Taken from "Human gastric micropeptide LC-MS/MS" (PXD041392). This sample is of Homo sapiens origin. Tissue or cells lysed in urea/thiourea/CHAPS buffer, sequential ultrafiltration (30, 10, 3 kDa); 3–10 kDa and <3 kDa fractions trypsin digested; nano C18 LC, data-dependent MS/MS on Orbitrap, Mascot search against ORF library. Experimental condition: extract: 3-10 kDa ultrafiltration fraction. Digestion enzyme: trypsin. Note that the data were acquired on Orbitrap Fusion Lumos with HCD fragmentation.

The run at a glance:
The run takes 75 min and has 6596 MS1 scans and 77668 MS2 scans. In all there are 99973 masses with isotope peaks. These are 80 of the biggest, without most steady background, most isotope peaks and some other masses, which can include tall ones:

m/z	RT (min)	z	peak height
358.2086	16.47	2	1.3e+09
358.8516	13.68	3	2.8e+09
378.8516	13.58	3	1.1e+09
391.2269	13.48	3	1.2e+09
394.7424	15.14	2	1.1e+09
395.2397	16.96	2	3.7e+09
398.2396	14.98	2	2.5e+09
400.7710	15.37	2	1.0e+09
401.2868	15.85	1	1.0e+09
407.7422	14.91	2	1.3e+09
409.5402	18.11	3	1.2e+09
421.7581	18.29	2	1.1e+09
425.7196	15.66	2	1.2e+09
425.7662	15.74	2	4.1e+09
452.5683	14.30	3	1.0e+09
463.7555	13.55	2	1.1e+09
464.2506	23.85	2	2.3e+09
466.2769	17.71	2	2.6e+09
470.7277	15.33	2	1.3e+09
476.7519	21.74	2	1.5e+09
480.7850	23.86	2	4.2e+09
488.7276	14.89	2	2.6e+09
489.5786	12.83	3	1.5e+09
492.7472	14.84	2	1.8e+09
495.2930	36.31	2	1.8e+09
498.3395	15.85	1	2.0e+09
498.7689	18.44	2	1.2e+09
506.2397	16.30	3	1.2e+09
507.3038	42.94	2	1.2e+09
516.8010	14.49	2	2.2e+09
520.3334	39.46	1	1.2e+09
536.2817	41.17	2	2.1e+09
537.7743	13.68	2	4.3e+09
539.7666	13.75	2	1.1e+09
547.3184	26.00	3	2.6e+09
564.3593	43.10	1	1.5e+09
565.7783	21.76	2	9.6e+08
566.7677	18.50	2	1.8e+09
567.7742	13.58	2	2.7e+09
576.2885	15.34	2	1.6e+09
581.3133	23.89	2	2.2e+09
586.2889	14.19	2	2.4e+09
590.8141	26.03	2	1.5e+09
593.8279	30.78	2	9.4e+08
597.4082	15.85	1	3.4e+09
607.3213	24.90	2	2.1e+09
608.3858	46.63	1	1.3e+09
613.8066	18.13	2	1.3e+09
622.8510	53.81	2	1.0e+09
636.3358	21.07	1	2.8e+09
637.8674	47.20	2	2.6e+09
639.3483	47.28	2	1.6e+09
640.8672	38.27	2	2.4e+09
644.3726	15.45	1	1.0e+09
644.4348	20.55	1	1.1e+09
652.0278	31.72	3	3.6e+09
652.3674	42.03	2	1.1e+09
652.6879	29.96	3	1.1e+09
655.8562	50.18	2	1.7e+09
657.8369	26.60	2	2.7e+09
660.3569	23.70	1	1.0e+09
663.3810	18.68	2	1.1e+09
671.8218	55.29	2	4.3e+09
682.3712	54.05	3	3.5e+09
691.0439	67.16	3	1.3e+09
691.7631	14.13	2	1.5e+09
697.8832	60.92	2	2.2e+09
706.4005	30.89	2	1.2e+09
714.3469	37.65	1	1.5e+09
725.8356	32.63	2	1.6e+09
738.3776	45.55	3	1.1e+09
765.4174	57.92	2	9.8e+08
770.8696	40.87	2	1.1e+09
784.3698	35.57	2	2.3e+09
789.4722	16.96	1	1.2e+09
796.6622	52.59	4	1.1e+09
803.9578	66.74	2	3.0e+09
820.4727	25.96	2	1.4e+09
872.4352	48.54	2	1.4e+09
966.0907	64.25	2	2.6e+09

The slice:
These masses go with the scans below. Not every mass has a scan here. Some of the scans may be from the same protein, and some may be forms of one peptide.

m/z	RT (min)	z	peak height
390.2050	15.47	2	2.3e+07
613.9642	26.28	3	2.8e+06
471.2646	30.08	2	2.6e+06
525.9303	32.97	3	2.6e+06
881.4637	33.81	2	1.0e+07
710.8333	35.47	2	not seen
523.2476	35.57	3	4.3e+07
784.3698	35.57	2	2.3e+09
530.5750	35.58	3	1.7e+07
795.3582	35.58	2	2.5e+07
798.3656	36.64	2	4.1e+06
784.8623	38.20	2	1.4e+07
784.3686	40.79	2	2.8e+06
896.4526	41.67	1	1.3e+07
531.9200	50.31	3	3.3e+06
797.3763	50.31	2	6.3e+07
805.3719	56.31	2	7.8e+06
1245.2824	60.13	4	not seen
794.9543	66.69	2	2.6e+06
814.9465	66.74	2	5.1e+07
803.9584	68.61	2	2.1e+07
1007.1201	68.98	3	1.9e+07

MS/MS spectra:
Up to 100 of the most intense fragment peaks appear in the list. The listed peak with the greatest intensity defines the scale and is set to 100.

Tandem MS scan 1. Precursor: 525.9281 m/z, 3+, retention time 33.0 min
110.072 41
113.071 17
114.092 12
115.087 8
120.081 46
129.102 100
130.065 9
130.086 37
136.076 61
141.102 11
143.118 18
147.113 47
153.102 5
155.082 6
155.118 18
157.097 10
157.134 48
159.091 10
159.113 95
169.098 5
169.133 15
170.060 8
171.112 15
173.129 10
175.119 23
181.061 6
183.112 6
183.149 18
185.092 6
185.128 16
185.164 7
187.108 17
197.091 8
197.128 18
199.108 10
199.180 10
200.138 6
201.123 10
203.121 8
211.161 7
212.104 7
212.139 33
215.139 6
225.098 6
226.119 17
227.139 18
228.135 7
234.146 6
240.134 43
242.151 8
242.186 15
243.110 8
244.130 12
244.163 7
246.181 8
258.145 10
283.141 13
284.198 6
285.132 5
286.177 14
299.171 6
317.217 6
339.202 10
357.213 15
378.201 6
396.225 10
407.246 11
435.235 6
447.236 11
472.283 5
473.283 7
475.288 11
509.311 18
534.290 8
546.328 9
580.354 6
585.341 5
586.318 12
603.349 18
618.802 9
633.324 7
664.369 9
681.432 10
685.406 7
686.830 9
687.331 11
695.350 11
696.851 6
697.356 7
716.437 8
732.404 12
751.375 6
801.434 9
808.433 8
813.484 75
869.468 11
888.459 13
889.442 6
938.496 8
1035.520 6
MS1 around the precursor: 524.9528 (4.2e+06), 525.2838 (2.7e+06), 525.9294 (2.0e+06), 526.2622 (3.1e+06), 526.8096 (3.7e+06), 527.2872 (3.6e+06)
Matched peaks: 147.113 (y1), 246.181 (y2), 317.217 (y3), 159.113 (y3++), 546.328 (y5), 732.404 (y6), 869.468 (y7), 435.235 (y7++), 187.108 (b2), 129.102 (y1-H2O), 130.086 (y1-NH3), 686.830 (y11-NH3++), 169.098 (b2-H2O), 299.171 (int. QAV), 110.072 (Imm-H), 120.081 (Imm-F), 159.091 (Imm-W), 687.331 (y11-NH3++ isotope)
Sequences that fit: {"SVQNMFHWTQAVK": "secure, 99%"}

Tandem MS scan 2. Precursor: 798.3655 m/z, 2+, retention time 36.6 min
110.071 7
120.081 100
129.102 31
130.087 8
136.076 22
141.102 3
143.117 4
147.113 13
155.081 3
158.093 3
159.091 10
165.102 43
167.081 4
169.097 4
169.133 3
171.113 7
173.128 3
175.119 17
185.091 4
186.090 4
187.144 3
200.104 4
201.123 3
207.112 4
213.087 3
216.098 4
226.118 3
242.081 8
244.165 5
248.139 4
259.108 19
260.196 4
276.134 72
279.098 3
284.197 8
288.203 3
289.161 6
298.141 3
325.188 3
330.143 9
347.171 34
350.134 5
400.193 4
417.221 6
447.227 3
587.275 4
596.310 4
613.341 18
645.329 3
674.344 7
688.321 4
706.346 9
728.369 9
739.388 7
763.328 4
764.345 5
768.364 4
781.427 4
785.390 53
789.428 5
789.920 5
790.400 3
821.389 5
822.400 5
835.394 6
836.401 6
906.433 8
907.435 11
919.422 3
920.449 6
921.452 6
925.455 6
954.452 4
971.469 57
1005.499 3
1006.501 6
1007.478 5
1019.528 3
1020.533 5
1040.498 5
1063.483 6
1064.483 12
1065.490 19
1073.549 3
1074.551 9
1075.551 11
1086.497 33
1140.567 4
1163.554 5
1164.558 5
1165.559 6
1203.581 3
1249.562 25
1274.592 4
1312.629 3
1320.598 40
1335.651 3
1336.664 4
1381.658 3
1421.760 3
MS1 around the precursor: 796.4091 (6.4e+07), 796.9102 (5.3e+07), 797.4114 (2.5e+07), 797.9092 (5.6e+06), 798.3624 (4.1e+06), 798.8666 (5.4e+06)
Matched peaks: 175.119 (y1), 289.161 (y2), 417.221 (y3), 613.341 (y5), 728.369 (y6), 785.390 (y7), 971.469 (y8), 1086.497 (y9), 1249.562 (y10), 1320.598 (y11), 276.134 (b2), 347.171 (b3), 158.093 (y1-NH3), 400.193 (y3-NH3), 596.310 (y5-NH3), 768.364 (y7-NH3), 259.108 (b2-NH3), 330.143 (b3-NH3), 248.139 (a2), 185.091 (int. S[+27.9949]P-CO), 200.104 (int. QA), 213.087 (int. S[+27.9949]P), 279.098 (int. YD), 325.188 (int. PVQ), 350.134 (int. AYD), 120.081 (Imm-F), 136.076 (Imm-Y), 159.091 (Imm-W)
Sequences that fit: {"FQAYDWGS[+27.9949]PVQNR": "probable, 90%"}

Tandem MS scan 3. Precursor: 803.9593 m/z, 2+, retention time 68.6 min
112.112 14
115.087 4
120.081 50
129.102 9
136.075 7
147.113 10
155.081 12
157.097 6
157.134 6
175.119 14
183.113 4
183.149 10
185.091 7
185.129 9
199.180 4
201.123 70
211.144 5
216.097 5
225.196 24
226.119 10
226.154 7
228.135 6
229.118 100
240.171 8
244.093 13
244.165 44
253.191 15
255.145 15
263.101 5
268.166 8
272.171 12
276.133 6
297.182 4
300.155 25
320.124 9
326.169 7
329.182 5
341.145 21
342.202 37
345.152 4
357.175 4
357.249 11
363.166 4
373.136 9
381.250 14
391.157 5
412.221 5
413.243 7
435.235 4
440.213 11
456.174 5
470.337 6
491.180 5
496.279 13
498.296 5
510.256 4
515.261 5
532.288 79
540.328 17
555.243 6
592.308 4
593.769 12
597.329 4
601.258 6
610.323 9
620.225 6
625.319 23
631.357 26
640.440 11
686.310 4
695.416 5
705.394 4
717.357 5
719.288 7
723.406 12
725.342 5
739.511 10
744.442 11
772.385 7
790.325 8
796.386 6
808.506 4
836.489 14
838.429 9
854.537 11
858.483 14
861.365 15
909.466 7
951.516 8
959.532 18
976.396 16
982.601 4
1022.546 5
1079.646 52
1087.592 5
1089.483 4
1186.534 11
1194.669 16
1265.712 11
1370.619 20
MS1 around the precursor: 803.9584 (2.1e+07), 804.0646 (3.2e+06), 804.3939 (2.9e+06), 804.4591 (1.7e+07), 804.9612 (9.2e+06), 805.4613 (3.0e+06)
Matched peaks: 147.113 (y1), 244.165 (y2), 357.249 (y3), 470.337 (y4), 640.440 (y6), 739.511 (y7), 854.537 (y8), 982.601 (y9), 1079.646 (y10), 540.328 (y10++), 1194.669 (y11), 1265.712 (y12), 229.118 (b2), 342.202 (b3), 413.243 (b4), 625.319 (b6), 129.102 (y1-H2O), 226.154 (y2-H2O), 510.256 (b5-H2O), 201.123 (a2), 597.329 (a6), 300.155 (int. LAD), 341.145 (int. DPQ), 440.213 (int. PQDV), 456.174 (int. DPQD), 610.323 (int. PQDVGL)
Sequences that fit: {"DLLADPQDVGLLLPK": "secure, 99%"}
Looks chimeric with: FDGALNVDLTEFQTNLVPYPR (3+), giving 175.119 (y1), 263.101 (b2), 272.171 (y2), 320.124 (b3), 435.235 (y3), 532.288 (y4), 631.357 (y5), 717.357 (b7), 744.442 (y6), 858.483 (y7), 959.532 (y8), 1087.592 (y9)

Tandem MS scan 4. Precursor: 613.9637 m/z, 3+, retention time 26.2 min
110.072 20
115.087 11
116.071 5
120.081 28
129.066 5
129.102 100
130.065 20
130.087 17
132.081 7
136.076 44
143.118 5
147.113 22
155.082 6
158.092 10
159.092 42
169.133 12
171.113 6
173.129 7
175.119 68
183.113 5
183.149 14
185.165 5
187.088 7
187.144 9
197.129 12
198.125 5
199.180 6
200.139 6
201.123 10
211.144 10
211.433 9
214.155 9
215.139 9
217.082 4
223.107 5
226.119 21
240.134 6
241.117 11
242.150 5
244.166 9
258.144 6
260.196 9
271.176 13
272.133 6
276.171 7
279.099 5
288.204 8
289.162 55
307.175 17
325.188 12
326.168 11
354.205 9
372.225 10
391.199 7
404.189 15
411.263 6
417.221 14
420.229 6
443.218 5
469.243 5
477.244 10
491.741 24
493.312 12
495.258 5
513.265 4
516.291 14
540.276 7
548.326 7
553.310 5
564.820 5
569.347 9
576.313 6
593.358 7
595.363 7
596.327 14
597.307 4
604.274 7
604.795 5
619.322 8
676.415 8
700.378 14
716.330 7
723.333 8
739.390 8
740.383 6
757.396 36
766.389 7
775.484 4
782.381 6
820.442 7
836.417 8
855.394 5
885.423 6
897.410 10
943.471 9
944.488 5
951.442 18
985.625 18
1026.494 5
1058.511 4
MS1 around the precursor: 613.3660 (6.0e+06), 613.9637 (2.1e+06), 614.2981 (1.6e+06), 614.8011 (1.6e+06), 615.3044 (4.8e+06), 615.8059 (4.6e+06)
Compared with scan 2, this peptide measures about 244.15 Da heavier. The peaks in common include that scan's y1, y2 and y3.
Matched peaks: 175.119 (y1), 289.162 (y2), 417.221 (y3), 516.291 (y4), 307.175 (y5++), 700.378 (y6), 757.396 (y7), 943.471 (y8), 1058.511 (y9), 420.229 (b4), 619.322 (b6), 782.381 (b7), 897.410 (b8), 158.092 (y1-NH3), 272.133 (y2-NH3), 739.390 (y7-H2O), 325.188 (int. PVQ), 120.081 (Imm-F), 136.076 (Imm-Y), 159.092 (Imm-W)
Sequences that fit: {"SGKFQAYDWGSPVQNR": "secure, 99%"}

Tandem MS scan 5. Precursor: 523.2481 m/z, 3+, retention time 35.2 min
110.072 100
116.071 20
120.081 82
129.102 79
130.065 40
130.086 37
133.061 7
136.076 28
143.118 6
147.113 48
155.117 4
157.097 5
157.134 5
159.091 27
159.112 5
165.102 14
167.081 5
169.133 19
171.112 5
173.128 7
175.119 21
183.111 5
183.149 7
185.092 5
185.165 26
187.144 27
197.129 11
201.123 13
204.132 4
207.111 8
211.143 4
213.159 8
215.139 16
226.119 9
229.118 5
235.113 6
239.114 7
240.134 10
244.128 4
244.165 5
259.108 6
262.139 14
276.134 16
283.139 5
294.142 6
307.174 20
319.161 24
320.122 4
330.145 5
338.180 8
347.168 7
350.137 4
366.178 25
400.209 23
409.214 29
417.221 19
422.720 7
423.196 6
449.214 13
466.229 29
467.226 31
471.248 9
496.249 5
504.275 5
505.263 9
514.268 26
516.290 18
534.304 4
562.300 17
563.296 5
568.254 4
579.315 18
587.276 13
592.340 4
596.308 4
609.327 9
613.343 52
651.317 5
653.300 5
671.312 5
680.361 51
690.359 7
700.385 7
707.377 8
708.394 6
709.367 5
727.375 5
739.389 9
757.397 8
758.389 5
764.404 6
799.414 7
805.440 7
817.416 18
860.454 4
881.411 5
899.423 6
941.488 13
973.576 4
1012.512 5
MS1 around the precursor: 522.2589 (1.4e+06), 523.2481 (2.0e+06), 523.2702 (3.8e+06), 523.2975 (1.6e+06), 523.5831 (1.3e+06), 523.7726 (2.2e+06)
Compared with scan 2, this peptide measures about 27.99 Da lighter. Shared peaks include scan 2's b2, b3, y1, y3 and y5. Shifted by that mass: that scan's y7 to 757.397.
Matched peaks: 175.119 (y1), 417.221 (y3), 516.290 (y4), 613.343 (y5), 307.174 (y5++), 757.397 (y7), 276.134 (b2), 347.168 (b3), 739.389 (y7-H2O), 259.108 (b2-NH3), 330.145 (b3-NH3), 350.137 (int. AYD), 120.081 (Imm-F), 136.076 (Imm-Y), 159.091 (Imm-W)
Sequences that fit: {"FQAYDWGSPVQNR": "secure, 99%"}

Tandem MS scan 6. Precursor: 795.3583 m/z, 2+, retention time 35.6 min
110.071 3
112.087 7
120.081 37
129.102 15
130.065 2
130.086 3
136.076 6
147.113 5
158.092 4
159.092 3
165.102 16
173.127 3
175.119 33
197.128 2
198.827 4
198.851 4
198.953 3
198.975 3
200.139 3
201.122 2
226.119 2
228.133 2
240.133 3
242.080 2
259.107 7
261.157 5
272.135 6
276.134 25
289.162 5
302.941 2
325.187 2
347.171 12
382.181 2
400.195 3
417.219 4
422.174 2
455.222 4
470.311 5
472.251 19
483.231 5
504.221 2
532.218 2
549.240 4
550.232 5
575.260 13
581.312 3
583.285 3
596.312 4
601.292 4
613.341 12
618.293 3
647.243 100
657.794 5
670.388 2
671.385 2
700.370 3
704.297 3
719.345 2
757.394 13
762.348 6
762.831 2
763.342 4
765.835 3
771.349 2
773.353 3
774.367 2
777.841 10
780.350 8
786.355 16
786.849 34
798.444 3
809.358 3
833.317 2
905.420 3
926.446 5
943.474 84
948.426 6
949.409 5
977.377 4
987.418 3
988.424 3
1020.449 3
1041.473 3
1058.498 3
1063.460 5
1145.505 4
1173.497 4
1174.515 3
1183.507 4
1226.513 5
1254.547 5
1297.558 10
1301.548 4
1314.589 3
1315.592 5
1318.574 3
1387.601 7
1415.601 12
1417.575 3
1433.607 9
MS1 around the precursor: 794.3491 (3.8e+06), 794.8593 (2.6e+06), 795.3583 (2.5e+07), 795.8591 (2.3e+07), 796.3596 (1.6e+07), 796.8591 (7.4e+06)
Matched peaks: none
Sequences that fit: unidentified

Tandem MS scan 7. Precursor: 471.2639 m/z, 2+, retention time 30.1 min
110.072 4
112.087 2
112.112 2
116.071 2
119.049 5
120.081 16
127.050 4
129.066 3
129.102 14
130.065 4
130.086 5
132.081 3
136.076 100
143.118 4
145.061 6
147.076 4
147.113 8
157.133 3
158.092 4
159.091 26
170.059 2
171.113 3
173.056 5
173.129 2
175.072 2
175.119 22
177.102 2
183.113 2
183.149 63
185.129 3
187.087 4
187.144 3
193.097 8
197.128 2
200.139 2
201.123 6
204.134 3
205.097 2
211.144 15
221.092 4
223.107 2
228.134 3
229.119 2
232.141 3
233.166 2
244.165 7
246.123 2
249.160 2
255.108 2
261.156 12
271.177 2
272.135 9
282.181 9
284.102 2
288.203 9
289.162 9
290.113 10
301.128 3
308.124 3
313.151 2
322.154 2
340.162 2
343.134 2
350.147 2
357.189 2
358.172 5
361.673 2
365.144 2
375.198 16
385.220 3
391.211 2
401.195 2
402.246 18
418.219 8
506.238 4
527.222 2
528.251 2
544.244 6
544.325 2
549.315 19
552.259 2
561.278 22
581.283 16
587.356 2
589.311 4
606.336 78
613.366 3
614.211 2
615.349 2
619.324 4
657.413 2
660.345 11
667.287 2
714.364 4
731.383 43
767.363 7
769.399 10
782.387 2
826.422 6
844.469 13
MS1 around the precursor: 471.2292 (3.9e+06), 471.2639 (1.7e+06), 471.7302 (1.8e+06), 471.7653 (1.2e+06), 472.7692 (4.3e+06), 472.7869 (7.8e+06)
Matched peaks: 147.113 (y1), 204.134 (y2), 261.156 (y3), 375.198 (y4), 561.278 (y5), 660.345 (y6), 731.383 (y7), 844.469 (y8), 211.144 (b2), 282.181 (b3), 129.102 (y1-H2O), 130.086 (y1-NH3), 357.189 (y4-H2O), 358.172 (y4-NH3), 549.315 (b5-H2O), 183.149 (a2), 159.091 (Imm-W)
Sequences that fit: {"PIAVWNGGK": "secure, 99%"}

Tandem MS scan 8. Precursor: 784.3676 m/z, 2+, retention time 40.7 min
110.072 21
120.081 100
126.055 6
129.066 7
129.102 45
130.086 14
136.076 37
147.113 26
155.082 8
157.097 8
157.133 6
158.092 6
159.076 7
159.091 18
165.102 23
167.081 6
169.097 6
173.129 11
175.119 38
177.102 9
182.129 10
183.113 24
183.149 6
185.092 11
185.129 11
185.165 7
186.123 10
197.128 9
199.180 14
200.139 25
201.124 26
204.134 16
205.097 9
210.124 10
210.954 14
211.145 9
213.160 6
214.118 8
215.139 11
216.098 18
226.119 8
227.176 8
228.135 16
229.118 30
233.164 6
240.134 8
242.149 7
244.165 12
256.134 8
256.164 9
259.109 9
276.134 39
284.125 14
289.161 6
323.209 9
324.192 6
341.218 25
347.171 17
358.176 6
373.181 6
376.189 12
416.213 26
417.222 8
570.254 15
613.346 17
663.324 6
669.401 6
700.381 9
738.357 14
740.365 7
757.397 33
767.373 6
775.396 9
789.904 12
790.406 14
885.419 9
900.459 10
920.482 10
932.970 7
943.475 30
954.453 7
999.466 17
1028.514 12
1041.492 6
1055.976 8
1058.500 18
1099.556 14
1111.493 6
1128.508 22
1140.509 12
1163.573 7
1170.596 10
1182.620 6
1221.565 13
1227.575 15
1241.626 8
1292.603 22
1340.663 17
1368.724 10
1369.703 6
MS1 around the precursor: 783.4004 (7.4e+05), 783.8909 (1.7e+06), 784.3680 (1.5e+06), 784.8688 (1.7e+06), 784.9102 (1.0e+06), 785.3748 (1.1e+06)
Same neutral mass as scan 5, in a different charge state, but 5 min later. Shared peaks include scan 5's b2, b3, y1, y3, y5 and y7.
Matched peaks: 175.119 (y1), 289.161 (y2), 417.222 (y3), 613.346 (y5), 700.381 (y6), 757.397 (y7), 943.475 (y8), 1058.500 (y9), 1221.565 (y10), 1292.603 (y11), 276.134 (b2), 347.171 (b3), 158.092 (y1-NH3), 740.365 (y7-NH3), 259.109 (b2-NH3), 120.081 (Imm-F), 136.076 (Imm-Y), 159.091 (Imm-W)
Sequences that fit: {"FQAYDWGSPVQNR": "secure, 99%"}
Looks chimeric with: QVLVENFSNFTNR (2+), giving 228.135 (b2), 341.218 (b3), 738.357 (y6), 885.419 (y7), 999.466 (y8), 1128.508 (y9), 1227.575 (y10), 1340.663 (y11)

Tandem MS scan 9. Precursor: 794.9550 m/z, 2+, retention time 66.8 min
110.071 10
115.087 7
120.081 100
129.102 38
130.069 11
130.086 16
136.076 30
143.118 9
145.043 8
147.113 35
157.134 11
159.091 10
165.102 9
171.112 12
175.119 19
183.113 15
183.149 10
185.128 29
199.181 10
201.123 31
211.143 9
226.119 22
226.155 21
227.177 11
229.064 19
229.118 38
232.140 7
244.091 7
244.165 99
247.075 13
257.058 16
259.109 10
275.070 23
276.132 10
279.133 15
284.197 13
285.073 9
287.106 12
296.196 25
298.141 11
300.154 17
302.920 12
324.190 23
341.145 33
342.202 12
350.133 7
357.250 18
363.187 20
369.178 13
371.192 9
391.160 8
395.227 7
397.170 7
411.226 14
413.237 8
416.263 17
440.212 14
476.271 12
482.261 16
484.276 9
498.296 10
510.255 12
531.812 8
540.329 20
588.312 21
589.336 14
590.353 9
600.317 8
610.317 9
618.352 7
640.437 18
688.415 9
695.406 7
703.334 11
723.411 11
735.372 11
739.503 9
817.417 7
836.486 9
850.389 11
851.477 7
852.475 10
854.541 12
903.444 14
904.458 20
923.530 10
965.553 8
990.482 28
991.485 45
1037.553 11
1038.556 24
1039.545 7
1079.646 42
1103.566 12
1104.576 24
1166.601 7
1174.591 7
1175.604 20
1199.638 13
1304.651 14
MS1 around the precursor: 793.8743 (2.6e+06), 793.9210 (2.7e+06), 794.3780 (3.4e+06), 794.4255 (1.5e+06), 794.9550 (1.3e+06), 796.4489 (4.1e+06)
Against scan 3, the neutral mass is about 18.01 Da lighter. Recurring here: that scan's y1, y2, y3, y6, y7, y8, y10 and y10++.
Matched peaks: 147.113 (y1), 244.165 (y2), 357.250 (y3), 640.437 (y6), 739.503 (y7), 854.541 (y8), 1079.646 (y10), 540.329 (y10++), 229.118 (b2), 342.202 (b3), 413.237 (b4), 510.255 (b5), 735.372 (b7), 850.389 (b8), 129.102 (y1-H2O), 130.086 (y1-NH3), 226.155 (y2-H2O), 965.553 (y9-NH3), 531.812 (y10-NH3++), 324.190 (b3-H2O), 395.227 (b4-H2O), 201.123 (a2), 482.261 (a5), 284.197 (int. GLL), 341.145 (int. PQD), 440.212 (int. PQDV), 610.317 (int. PQDVGL)
Sequences that fit: {"DLLAD[-18.0106]PQDVGLLLPK": "probable, 90%"}

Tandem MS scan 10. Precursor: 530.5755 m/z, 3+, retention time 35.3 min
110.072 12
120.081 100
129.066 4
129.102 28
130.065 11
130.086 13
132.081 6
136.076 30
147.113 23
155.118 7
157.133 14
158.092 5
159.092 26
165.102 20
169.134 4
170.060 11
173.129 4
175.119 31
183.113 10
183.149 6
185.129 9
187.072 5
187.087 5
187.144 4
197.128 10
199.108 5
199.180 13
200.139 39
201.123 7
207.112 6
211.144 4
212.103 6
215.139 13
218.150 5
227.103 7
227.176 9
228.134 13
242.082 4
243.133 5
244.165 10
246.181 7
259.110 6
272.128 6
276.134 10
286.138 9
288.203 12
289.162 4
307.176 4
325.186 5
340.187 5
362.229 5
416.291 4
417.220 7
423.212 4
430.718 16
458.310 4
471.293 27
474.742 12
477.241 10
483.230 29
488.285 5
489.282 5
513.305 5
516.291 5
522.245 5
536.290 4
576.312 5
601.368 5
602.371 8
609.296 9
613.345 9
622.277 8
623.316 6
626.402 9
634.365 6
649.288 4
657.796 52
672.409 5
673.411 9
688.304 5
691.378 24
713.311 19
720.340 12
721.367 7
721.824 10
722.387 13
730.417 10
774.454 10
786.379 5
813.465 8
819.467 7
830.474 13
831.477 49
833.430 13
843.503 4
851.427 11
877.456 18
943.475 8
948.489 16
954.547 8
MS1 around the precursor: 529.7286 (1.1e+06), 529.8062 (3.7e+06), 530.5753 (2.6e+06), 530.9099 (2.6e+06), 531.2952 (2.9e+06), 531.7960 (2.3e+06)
Relative to scan 5, the neutral mass is about 21.98 Da heavier. Recurring here: scan 5's b2, y1, y3, y4, y5 and y5++.
Matched peaks: 175.119 (y1), 289.162 (y2), 417.220 (y3), 516.291 (y4), 613.345 (y5), 307.176 (y5++), 943.475 (y8), 622.277 (y10++), 657.796 (y11++), 721.824 (y12++), 276.134 (b2), 158.092 (y1-NH3), 649.288 (y11-NH3++), 713.311 (y12-NH3++), 259.110 (b2-NH3), 325.186 (int. PVQ), 120.081 (Imm-F), 136.076 (Imm-Y), 159.092 (Imm-W)
Sequences that fit: {"FQAYDWGSPVQNR plus a sodium ion in place of a proton (+21.982 Da), site not determined": "probable, 90%"}

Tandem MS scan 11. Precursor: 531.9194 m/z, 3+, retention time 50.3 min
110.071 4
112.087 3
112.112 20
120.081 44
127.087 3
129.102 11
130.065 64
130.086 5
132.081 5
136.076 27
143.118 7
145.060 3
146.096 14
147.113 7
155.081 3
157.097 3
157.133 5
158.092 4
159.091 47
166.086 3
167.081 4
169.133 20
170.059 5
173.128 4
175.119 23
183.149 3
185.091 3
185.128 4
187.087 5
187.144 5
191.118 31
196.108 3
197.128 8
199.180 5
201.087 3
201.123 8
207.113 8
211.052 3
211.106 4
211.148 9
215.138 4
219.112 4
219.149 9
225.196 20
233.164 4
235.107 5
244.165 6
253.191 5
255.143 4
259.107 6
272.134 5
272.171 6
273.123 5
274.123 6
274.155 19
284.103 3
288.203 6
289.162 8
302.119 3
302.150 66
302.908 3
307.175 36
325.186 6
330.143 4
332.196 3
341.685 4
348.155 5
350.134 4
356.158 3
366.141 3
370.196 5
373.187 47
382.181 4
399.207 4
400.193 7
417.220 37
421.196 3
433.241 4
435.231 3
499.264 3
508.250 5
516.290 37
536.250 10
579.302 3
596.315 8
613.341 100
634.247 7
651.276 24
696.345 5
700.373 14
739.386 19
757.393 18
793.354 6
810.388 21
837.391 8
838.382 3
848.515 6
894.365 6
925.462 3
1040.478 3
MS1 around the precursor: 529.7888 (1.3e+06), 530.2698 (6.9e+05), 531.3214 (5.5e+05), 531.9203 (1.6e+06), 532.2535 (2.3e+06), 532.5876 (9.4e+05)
Against scan 5, this peptide measures about 26.01 Da heavier. Shared peaks include scan 5's y1, y3, y4, y5, y5++ and y7. Shifted by that mass: that scan's b2 to 302.150, b3 to 373.187.
Matched peaks: 175.119 (y1), 289.162 (y2), 417.220 (y3), 516.290 (y4), 613.341 (y5), 307.175 (y5++), 700.373 (y6), 757.393 (y7), 302.150 (b2), 373.187 (b3), 536.250 (b4), 651.276 (b5), 158.092 (y1-NH3), 272.134 (y2-NH3), 399.207 (y3-H2O), 400.193 (y3-NH3), 499.264 (y4-NH3), 596.315 (y5-NH3), 341.685 (y6-H2O++), 739.386 (y7-H2O), 370.196 (y7-H2O++), 925.462 (y8-H2O), 356.158 (b3-NH3), 634.247 (b5-NH3), 146.096 (a1), 274.155 (a2), 145.060 (int. GS), 157.097 (int. SP-CO), 167.081 (int. SP-H2O), 169.133 (int. PV-CO), 185.091 (int. SP), 197.128 (int. PV), 207.113 (int. AY-CO), 235.107 (int. AY), 325.186 (int. PVQ), 350.134 (int. AYD), 112.087 (Imm-R-NH3), 120.081 (Imm-F), 136.076 (Imm-Y), 159.091 (Imm-W)
Sequences that fit: {"[+26.0157]-FQAYDWGSPVQNR": "probable, 90%"}

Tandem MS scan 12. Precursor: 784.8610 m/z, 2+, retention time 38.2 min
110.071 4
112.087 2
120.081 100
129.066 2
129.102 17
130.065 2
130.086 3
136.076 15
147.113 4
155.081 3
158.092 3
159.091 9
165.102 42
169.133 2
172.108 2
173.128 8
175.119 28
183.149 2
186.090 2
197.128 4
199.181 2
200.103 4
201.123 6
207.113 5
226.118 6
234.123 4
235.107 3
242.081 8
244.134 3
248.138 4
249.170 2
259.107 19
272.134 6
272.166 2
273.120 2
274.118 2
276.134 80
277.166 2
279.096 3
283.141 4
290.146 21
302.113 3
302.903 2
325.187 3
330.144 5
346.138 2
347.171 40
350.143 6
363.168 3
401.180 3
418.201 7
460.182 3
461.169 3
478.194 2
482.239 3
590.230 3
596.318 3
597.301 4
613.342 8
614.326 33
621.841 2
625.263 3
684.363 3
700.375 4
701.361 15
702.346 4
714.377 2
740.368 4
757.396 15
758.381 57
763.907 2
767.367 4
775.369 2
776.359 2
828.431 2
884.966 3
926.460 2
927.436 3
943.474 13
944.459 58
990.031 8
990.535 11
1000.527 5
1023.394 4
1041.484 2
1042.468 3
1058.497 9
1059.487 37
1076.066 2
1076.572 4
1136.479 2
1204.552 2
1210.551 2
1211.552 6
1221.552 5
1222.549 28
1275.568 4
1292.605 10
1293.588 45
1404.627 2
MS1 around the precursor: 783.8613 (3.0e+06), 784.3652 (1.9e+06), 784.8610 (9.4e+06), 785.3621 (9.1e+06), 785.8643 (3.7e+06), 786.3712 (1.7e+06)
Against scan 5, the neutral mass is about 0.98 Da heavier. The peaks in common include that scan's b2, b3 and y1. Shifted by that mass: that scan's y3 to 418.201, y5 to 614.326, y7 to 758.381.
Matched peaks: 175.119 (y1), 290.146 (y2), 418.201 (y3), 614.326 (y5), 701.361 (y6), 758.381 (y7), 944.459 (y8), 1059.487 (y9), 1222.549 (y10), 1293.588 (y11), 276.134 (b2), 347.171 (b3), 625.263 (b5), 158.092 (y1-NH3), 272.134 (y2-H2O), 273.120 (y2-NH3), 401.180 (y3-NH3), 597.301 (y5-NH3), 740.368 (y7-H2O), 927.436 (y8-NH3), 1041.484 (y9-H2O), 1042.468 (y9-NH3), 1275.568 (y11-H2O), 1404.627 (y12-NH3), 259.107 (b2-NH3), 330.144 (b3-NH3), 248.138 (a2), 169.133 (int. PV-CO), 172.108 (int. QA-CO), 197.128 (int. PV), 200.103 (int. QA), 207.113 (int. AY-CO), 235.107 (int. AY), 274.118 (int. DW-CO), 279.096 (int. YD), 302.113 (int. DW), 325.187 (int. PVQ), 363.168 (int. QAY), 478.194 (int. QAYD), 112.087 (Imm-R-NH3), 120.081 (Imm-F), 136.076 (Imm-Y), 159.091 (Imm-W)
Sequences that fit: {"FQAYDWGSPVQN[+0.9840]R": "secure, 99%"}

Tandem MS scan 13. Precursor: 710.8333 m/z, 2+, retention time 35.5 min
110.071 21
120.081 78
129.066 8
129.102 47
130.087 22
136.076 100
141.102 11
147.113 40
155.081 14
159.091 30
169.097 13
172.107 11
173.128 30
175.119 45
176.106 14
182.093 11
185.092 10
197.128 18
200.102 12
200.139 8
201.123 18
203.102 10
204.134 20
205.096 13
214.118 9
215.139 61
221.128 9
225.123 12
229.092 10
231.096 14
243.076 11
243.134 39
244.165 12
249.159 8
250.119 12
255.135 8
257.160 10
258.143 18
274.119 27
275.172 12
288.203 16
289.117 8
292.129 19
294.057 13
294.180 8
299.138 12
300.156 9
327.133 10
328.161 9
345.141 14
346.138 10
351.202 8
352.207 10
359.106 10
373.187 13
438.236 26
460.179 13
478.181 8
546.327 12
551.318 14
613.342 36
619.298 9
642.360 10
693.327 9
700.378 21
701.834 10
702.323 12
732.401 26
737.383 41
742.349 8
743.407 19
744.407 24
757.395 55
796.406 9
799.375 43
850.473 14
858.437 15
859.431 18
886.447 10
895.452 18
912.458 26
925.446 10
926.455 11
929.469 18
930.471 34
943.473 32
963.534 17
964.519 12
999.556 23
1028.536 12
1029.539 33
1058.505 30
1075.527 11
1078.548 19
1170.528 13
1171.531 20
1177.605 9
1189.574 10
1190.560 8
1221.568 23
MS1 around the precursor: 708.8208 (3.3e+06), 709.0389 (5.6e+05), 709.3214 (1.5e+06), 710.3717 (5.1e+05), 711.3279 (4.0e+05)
Against scan 8, the neutral mass is about 147.07 Da lighter. Shared peaks include that scan's y1, y5, y6, y7, y8, y9 and y10. Moved by the same mass: that scan's b3 to 200.102 (b2 here).
Matched peaks: 175.119 (y1), 613.342 (y5), 700.378 (y6), 757.395 (y7), 943.473 (y8), 1058.505 (y9), 1221.568 (y10), 200.102 (b2), 926.455 (y8-NH3), 182.093 (b2-H2O), 346.138 (b3-NH3), 460.179 (b4-H2O), 172.107 (a2), 701.834 (precursor-H2O++), 702.323 (precursor-NH3++), 136.076 (Imm-Y), 159.091 (Imm-W)
Sequences that fit: {"QAYDWGSPVQNR": "secure, 99%"}

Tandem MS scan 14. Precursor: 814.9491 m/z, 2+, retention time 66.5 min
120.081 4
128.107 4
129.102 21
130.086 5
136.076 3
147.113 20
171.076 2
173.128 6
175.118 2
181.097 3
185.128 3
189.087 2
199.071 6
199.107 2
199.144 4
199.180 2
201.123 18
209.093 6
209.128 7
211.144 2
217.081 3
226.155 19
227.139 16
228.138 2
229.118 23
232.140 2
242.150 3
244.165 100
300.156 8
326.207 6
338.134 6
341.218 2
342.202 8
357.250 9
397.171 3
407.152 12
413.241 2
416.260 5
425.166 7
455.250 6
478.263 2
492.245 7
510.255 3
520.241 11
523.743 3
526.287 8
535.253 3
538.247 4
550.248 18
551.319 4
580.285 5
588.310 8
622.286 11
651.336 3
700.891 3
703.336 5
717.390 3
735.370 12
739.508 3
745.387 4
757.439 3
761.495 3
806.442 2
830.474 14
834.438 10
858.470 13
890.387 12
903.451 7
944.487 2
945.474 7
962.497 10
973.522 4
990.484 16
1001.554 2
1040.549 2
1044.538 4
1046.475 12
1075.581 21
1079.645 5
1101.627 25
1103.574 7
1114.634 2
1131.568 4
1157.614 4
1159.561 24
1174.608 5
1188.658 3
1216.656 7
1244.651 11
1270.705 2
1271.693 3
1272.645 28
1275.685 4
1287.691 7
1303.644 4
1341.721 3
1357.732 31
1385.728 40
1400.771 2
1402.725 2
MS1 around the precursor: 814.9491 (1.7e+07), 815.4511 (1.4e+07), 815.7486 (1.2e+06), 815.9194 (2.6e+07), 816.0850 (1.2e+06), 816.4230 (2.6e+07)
Compared with scan 3, this peptide measures about 21.98 Da heavier. Shared peaks include scan 3's b2, b3, b4, y1, y2, y3, y7 and y10. Shifted by that mass: scan 3's y11 to 1216.656, y12 to 1287.691.
Matched peaks: 147.113 (y1), 244.165 (y2), 357.250 (y3), 739.508 (y7), 1079.645 (y10), 1216.656 (y11), 1287.691 (y12), 1400.771 (y13), 700.891 (y13++), 757.439 (y14++), 229.118 (b2), 342.202 (b3), 413.241 (b4), 550.248 (b5), 890.387 (b8), 1046.475 (b10), 1159.561 (b11), 1272.645 (b12), 1385.728 (b13), 129.102 (y1-H2O), 130.086 (y1-NH3), 226.155 (y2-H2O), 227.139 (y2-NH3), 201.123 (a2), 1131.568 (a11), 1244.651 (a12), 1357.732 (a13), 806.442 (precursor-NH3++), 185.128 (int. LA), 211.144 (int. LP)
Sequences that fit: {"DLLADPQDVGLLLPK plus a sodium ion in place of a proton (+21.982 Da), site not determined": "probable, 90%"}

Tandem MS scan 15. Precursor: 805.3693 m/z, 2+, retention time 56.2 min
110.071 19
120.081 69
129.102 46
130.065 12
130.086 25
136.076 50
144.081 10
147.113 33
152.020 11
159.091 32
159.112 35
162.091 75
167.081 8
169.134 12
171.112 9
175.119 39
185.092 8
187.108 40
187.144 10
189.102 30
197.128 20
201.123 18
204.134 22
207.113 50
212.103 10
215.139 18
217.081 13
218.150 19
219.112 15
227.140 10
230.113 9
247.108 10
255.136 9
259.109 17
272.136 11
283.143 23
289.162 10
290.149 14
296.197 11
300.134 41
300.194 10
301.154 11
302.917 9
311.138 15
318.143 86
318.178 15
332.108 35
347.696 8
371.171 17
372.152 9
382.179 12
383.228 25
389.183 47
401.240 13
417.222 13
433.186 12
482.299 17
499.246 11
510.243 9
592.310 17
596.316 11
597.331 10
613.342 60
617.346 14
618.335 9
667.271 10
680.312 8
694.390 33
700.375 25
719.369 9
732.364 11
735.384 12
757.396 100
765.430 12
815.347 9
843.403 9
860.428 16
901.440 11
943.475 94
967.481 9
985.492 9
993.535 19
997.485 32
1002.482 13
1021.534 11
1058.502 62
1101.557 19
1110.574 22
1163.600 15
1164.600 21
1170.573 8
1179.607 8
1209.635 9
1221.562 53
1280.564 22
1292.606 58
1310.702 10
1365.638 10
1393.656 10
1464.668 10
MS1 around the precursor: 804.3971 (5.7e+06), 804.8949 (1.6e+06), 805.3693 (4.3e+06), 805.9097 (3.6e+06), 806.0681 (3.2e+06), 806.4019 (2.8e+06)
Compared with scan 5, the neutral mass is about 42.00 Da heavier. Shared peaks include that scan's y1, y3, y5 and y7. Moved by the same mass: that scan's b2 to 318.143.
Matched peaks: 175.119 (y1), 289.162 (y2), 417.222 (y3), 613.342 (y5), 700.375 (y6), 757.396 (y7), 943.475 (y8), 1058.502 (y9), 1221.562 (y10), 1292.606 (y11), 318.143 (b2), 389.183 (b3), 667.271 (b5), 272.136 (y2-NH3), 596.316 (y5-NH3), 300.134 (b2-H2O), 371.171 (b3-H2O), 372.152 (b3-NH3), 162.091 (a1), 290.149 (a2), 167.081 (int. SP-H2O), 169.134 (int. PV-CO), 185.092 (int. SP), 197.128 (int. PV), 120.081 (Imm-F), 136.076 (Imm-Y), 159.091 (Imm-W)
Sequences that fit: {"[+42.0106]-FQAYDWGSPVQNR": "favoured, 70%"}

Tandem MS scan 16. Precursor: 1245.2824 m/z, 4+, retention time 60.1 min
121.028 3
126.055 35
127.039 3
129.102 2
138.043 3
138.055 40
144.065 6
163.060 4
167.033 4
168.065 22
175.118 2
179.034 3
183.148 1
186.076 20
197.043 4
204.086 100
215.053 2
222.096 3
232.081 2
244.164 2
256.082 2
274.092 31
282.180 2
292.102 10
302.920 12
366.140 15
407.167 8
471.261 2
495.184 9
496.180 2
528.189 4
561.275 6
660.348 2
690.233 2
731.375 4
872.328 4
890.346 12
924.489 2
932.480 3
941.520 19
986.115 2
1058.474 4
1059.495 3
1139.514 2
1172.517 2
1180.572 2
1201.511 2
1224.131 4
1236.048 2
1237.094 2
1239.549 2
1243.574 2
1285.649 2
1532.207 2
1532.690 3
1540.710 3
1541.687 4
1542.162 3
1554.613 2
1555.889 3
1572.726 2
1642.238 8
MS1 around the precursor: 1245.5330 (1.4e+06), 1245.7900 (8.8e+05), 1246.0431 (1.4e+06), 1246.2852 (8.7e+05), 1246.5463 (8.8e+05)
Matched peaks: 561.275 (y5), 660.348 (y6), 731.375 (y7), 941.520 (y9), 471.261 (y9++), 1285.649 (y12), 890.346 (b7), 129.102 (y1-H2O), 924.489 (y9-NH3), 872.328 (b7-H2O), 138.055 (HexNAc fragment oxonium), 144.065 (HexNAc fragment oxonium), 168.065 (HexNAc-2H2O oxonium), 186.076 (HexNAc-H2O oxonium), 204.086 (HexNAc oxonium), 274.092 (NeuAc-H2O oxonium), 292.102 (NeuAc oxonium), 366.140 (HexHexNAc oxonium), 528.189 (Hex2HexNAc oxonium), 1540.710 (Y0++), 1642.238 (Y1++), 282.180 (int. PIA)
Sequences that fit: {"MHYDQSQPPYYNVTAMNVPIAVWNGGK plus an N-glycan near 1898 Da; its composition is open": "probable, 90%"}

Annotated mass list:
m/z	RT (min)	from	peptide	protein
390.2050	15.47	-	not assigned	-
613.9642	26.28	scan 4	SGKFQAYDWGSPVQNR	LIPF
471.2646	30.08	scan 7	PIAVWNGGK	LIPF
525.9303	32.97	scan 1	SVQNMFHWTQAVK	LIPF
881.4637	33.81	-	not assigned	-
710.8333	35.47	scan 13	QAYDWGSPVQNR	LIPF
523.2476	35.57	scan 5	FQAYDWGSPVQNR	LIPF
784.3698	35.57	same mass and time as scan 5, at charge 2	FQAYDWGSPVQNR	LIPF
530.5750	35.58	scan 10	FQAYDWGSPVQNR, carrying a sodium ion in place of a proton (+21.982 Da) at an undetermined site	LIPF
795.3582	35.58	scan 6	not assigned	-
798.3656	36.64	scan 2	FQAYDWGS[+27.9949]PVQNR	LIPF
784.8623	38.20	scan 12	FQAYDWGSPVQN[+0.9840]R	LIPF
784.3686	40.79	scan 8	FQAYDWGSPVQNR	LIPF
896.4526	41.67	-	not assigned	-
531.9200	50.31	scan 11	[+26.0157]-FQAYDWGSPVQNR	LIPF
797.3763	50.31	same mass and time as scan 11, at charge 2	[+26.0157]-FQAYDWGSPVQNR	LIPF
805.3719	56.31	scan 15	[+42.0106]-FQAYDWGSPVQNR (uncertain)	LIPF, if the peptide is right
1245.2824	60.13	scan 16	MHYDQSQPPYYNVTAMNVPIAVWNGGK with an N-glycan of about 1898 Da, composition not settled	LIPF
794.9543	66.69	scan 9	DLLAD[-18.0106]PQDVGLLLPK	LIPF
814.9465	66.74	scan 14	DLLADPQDVGLLLPK plus a sodium ion in place of a proton (+21.982 Da), site not determined	LIPF
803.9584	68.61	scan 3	DLLADPQDVGLLLPK	LIPF
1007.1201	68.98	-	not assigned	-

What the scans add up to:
- Scans 1, 2, 3, 4, 5, 7, 8, 9, 10, 11, 12, 13, 14 and 16: 7 peptides of Gastric triacylglycerol lipase (LIPF, P07098). These scans cover residues 287-357 of its 398 residues. Scan 15 may belong here too.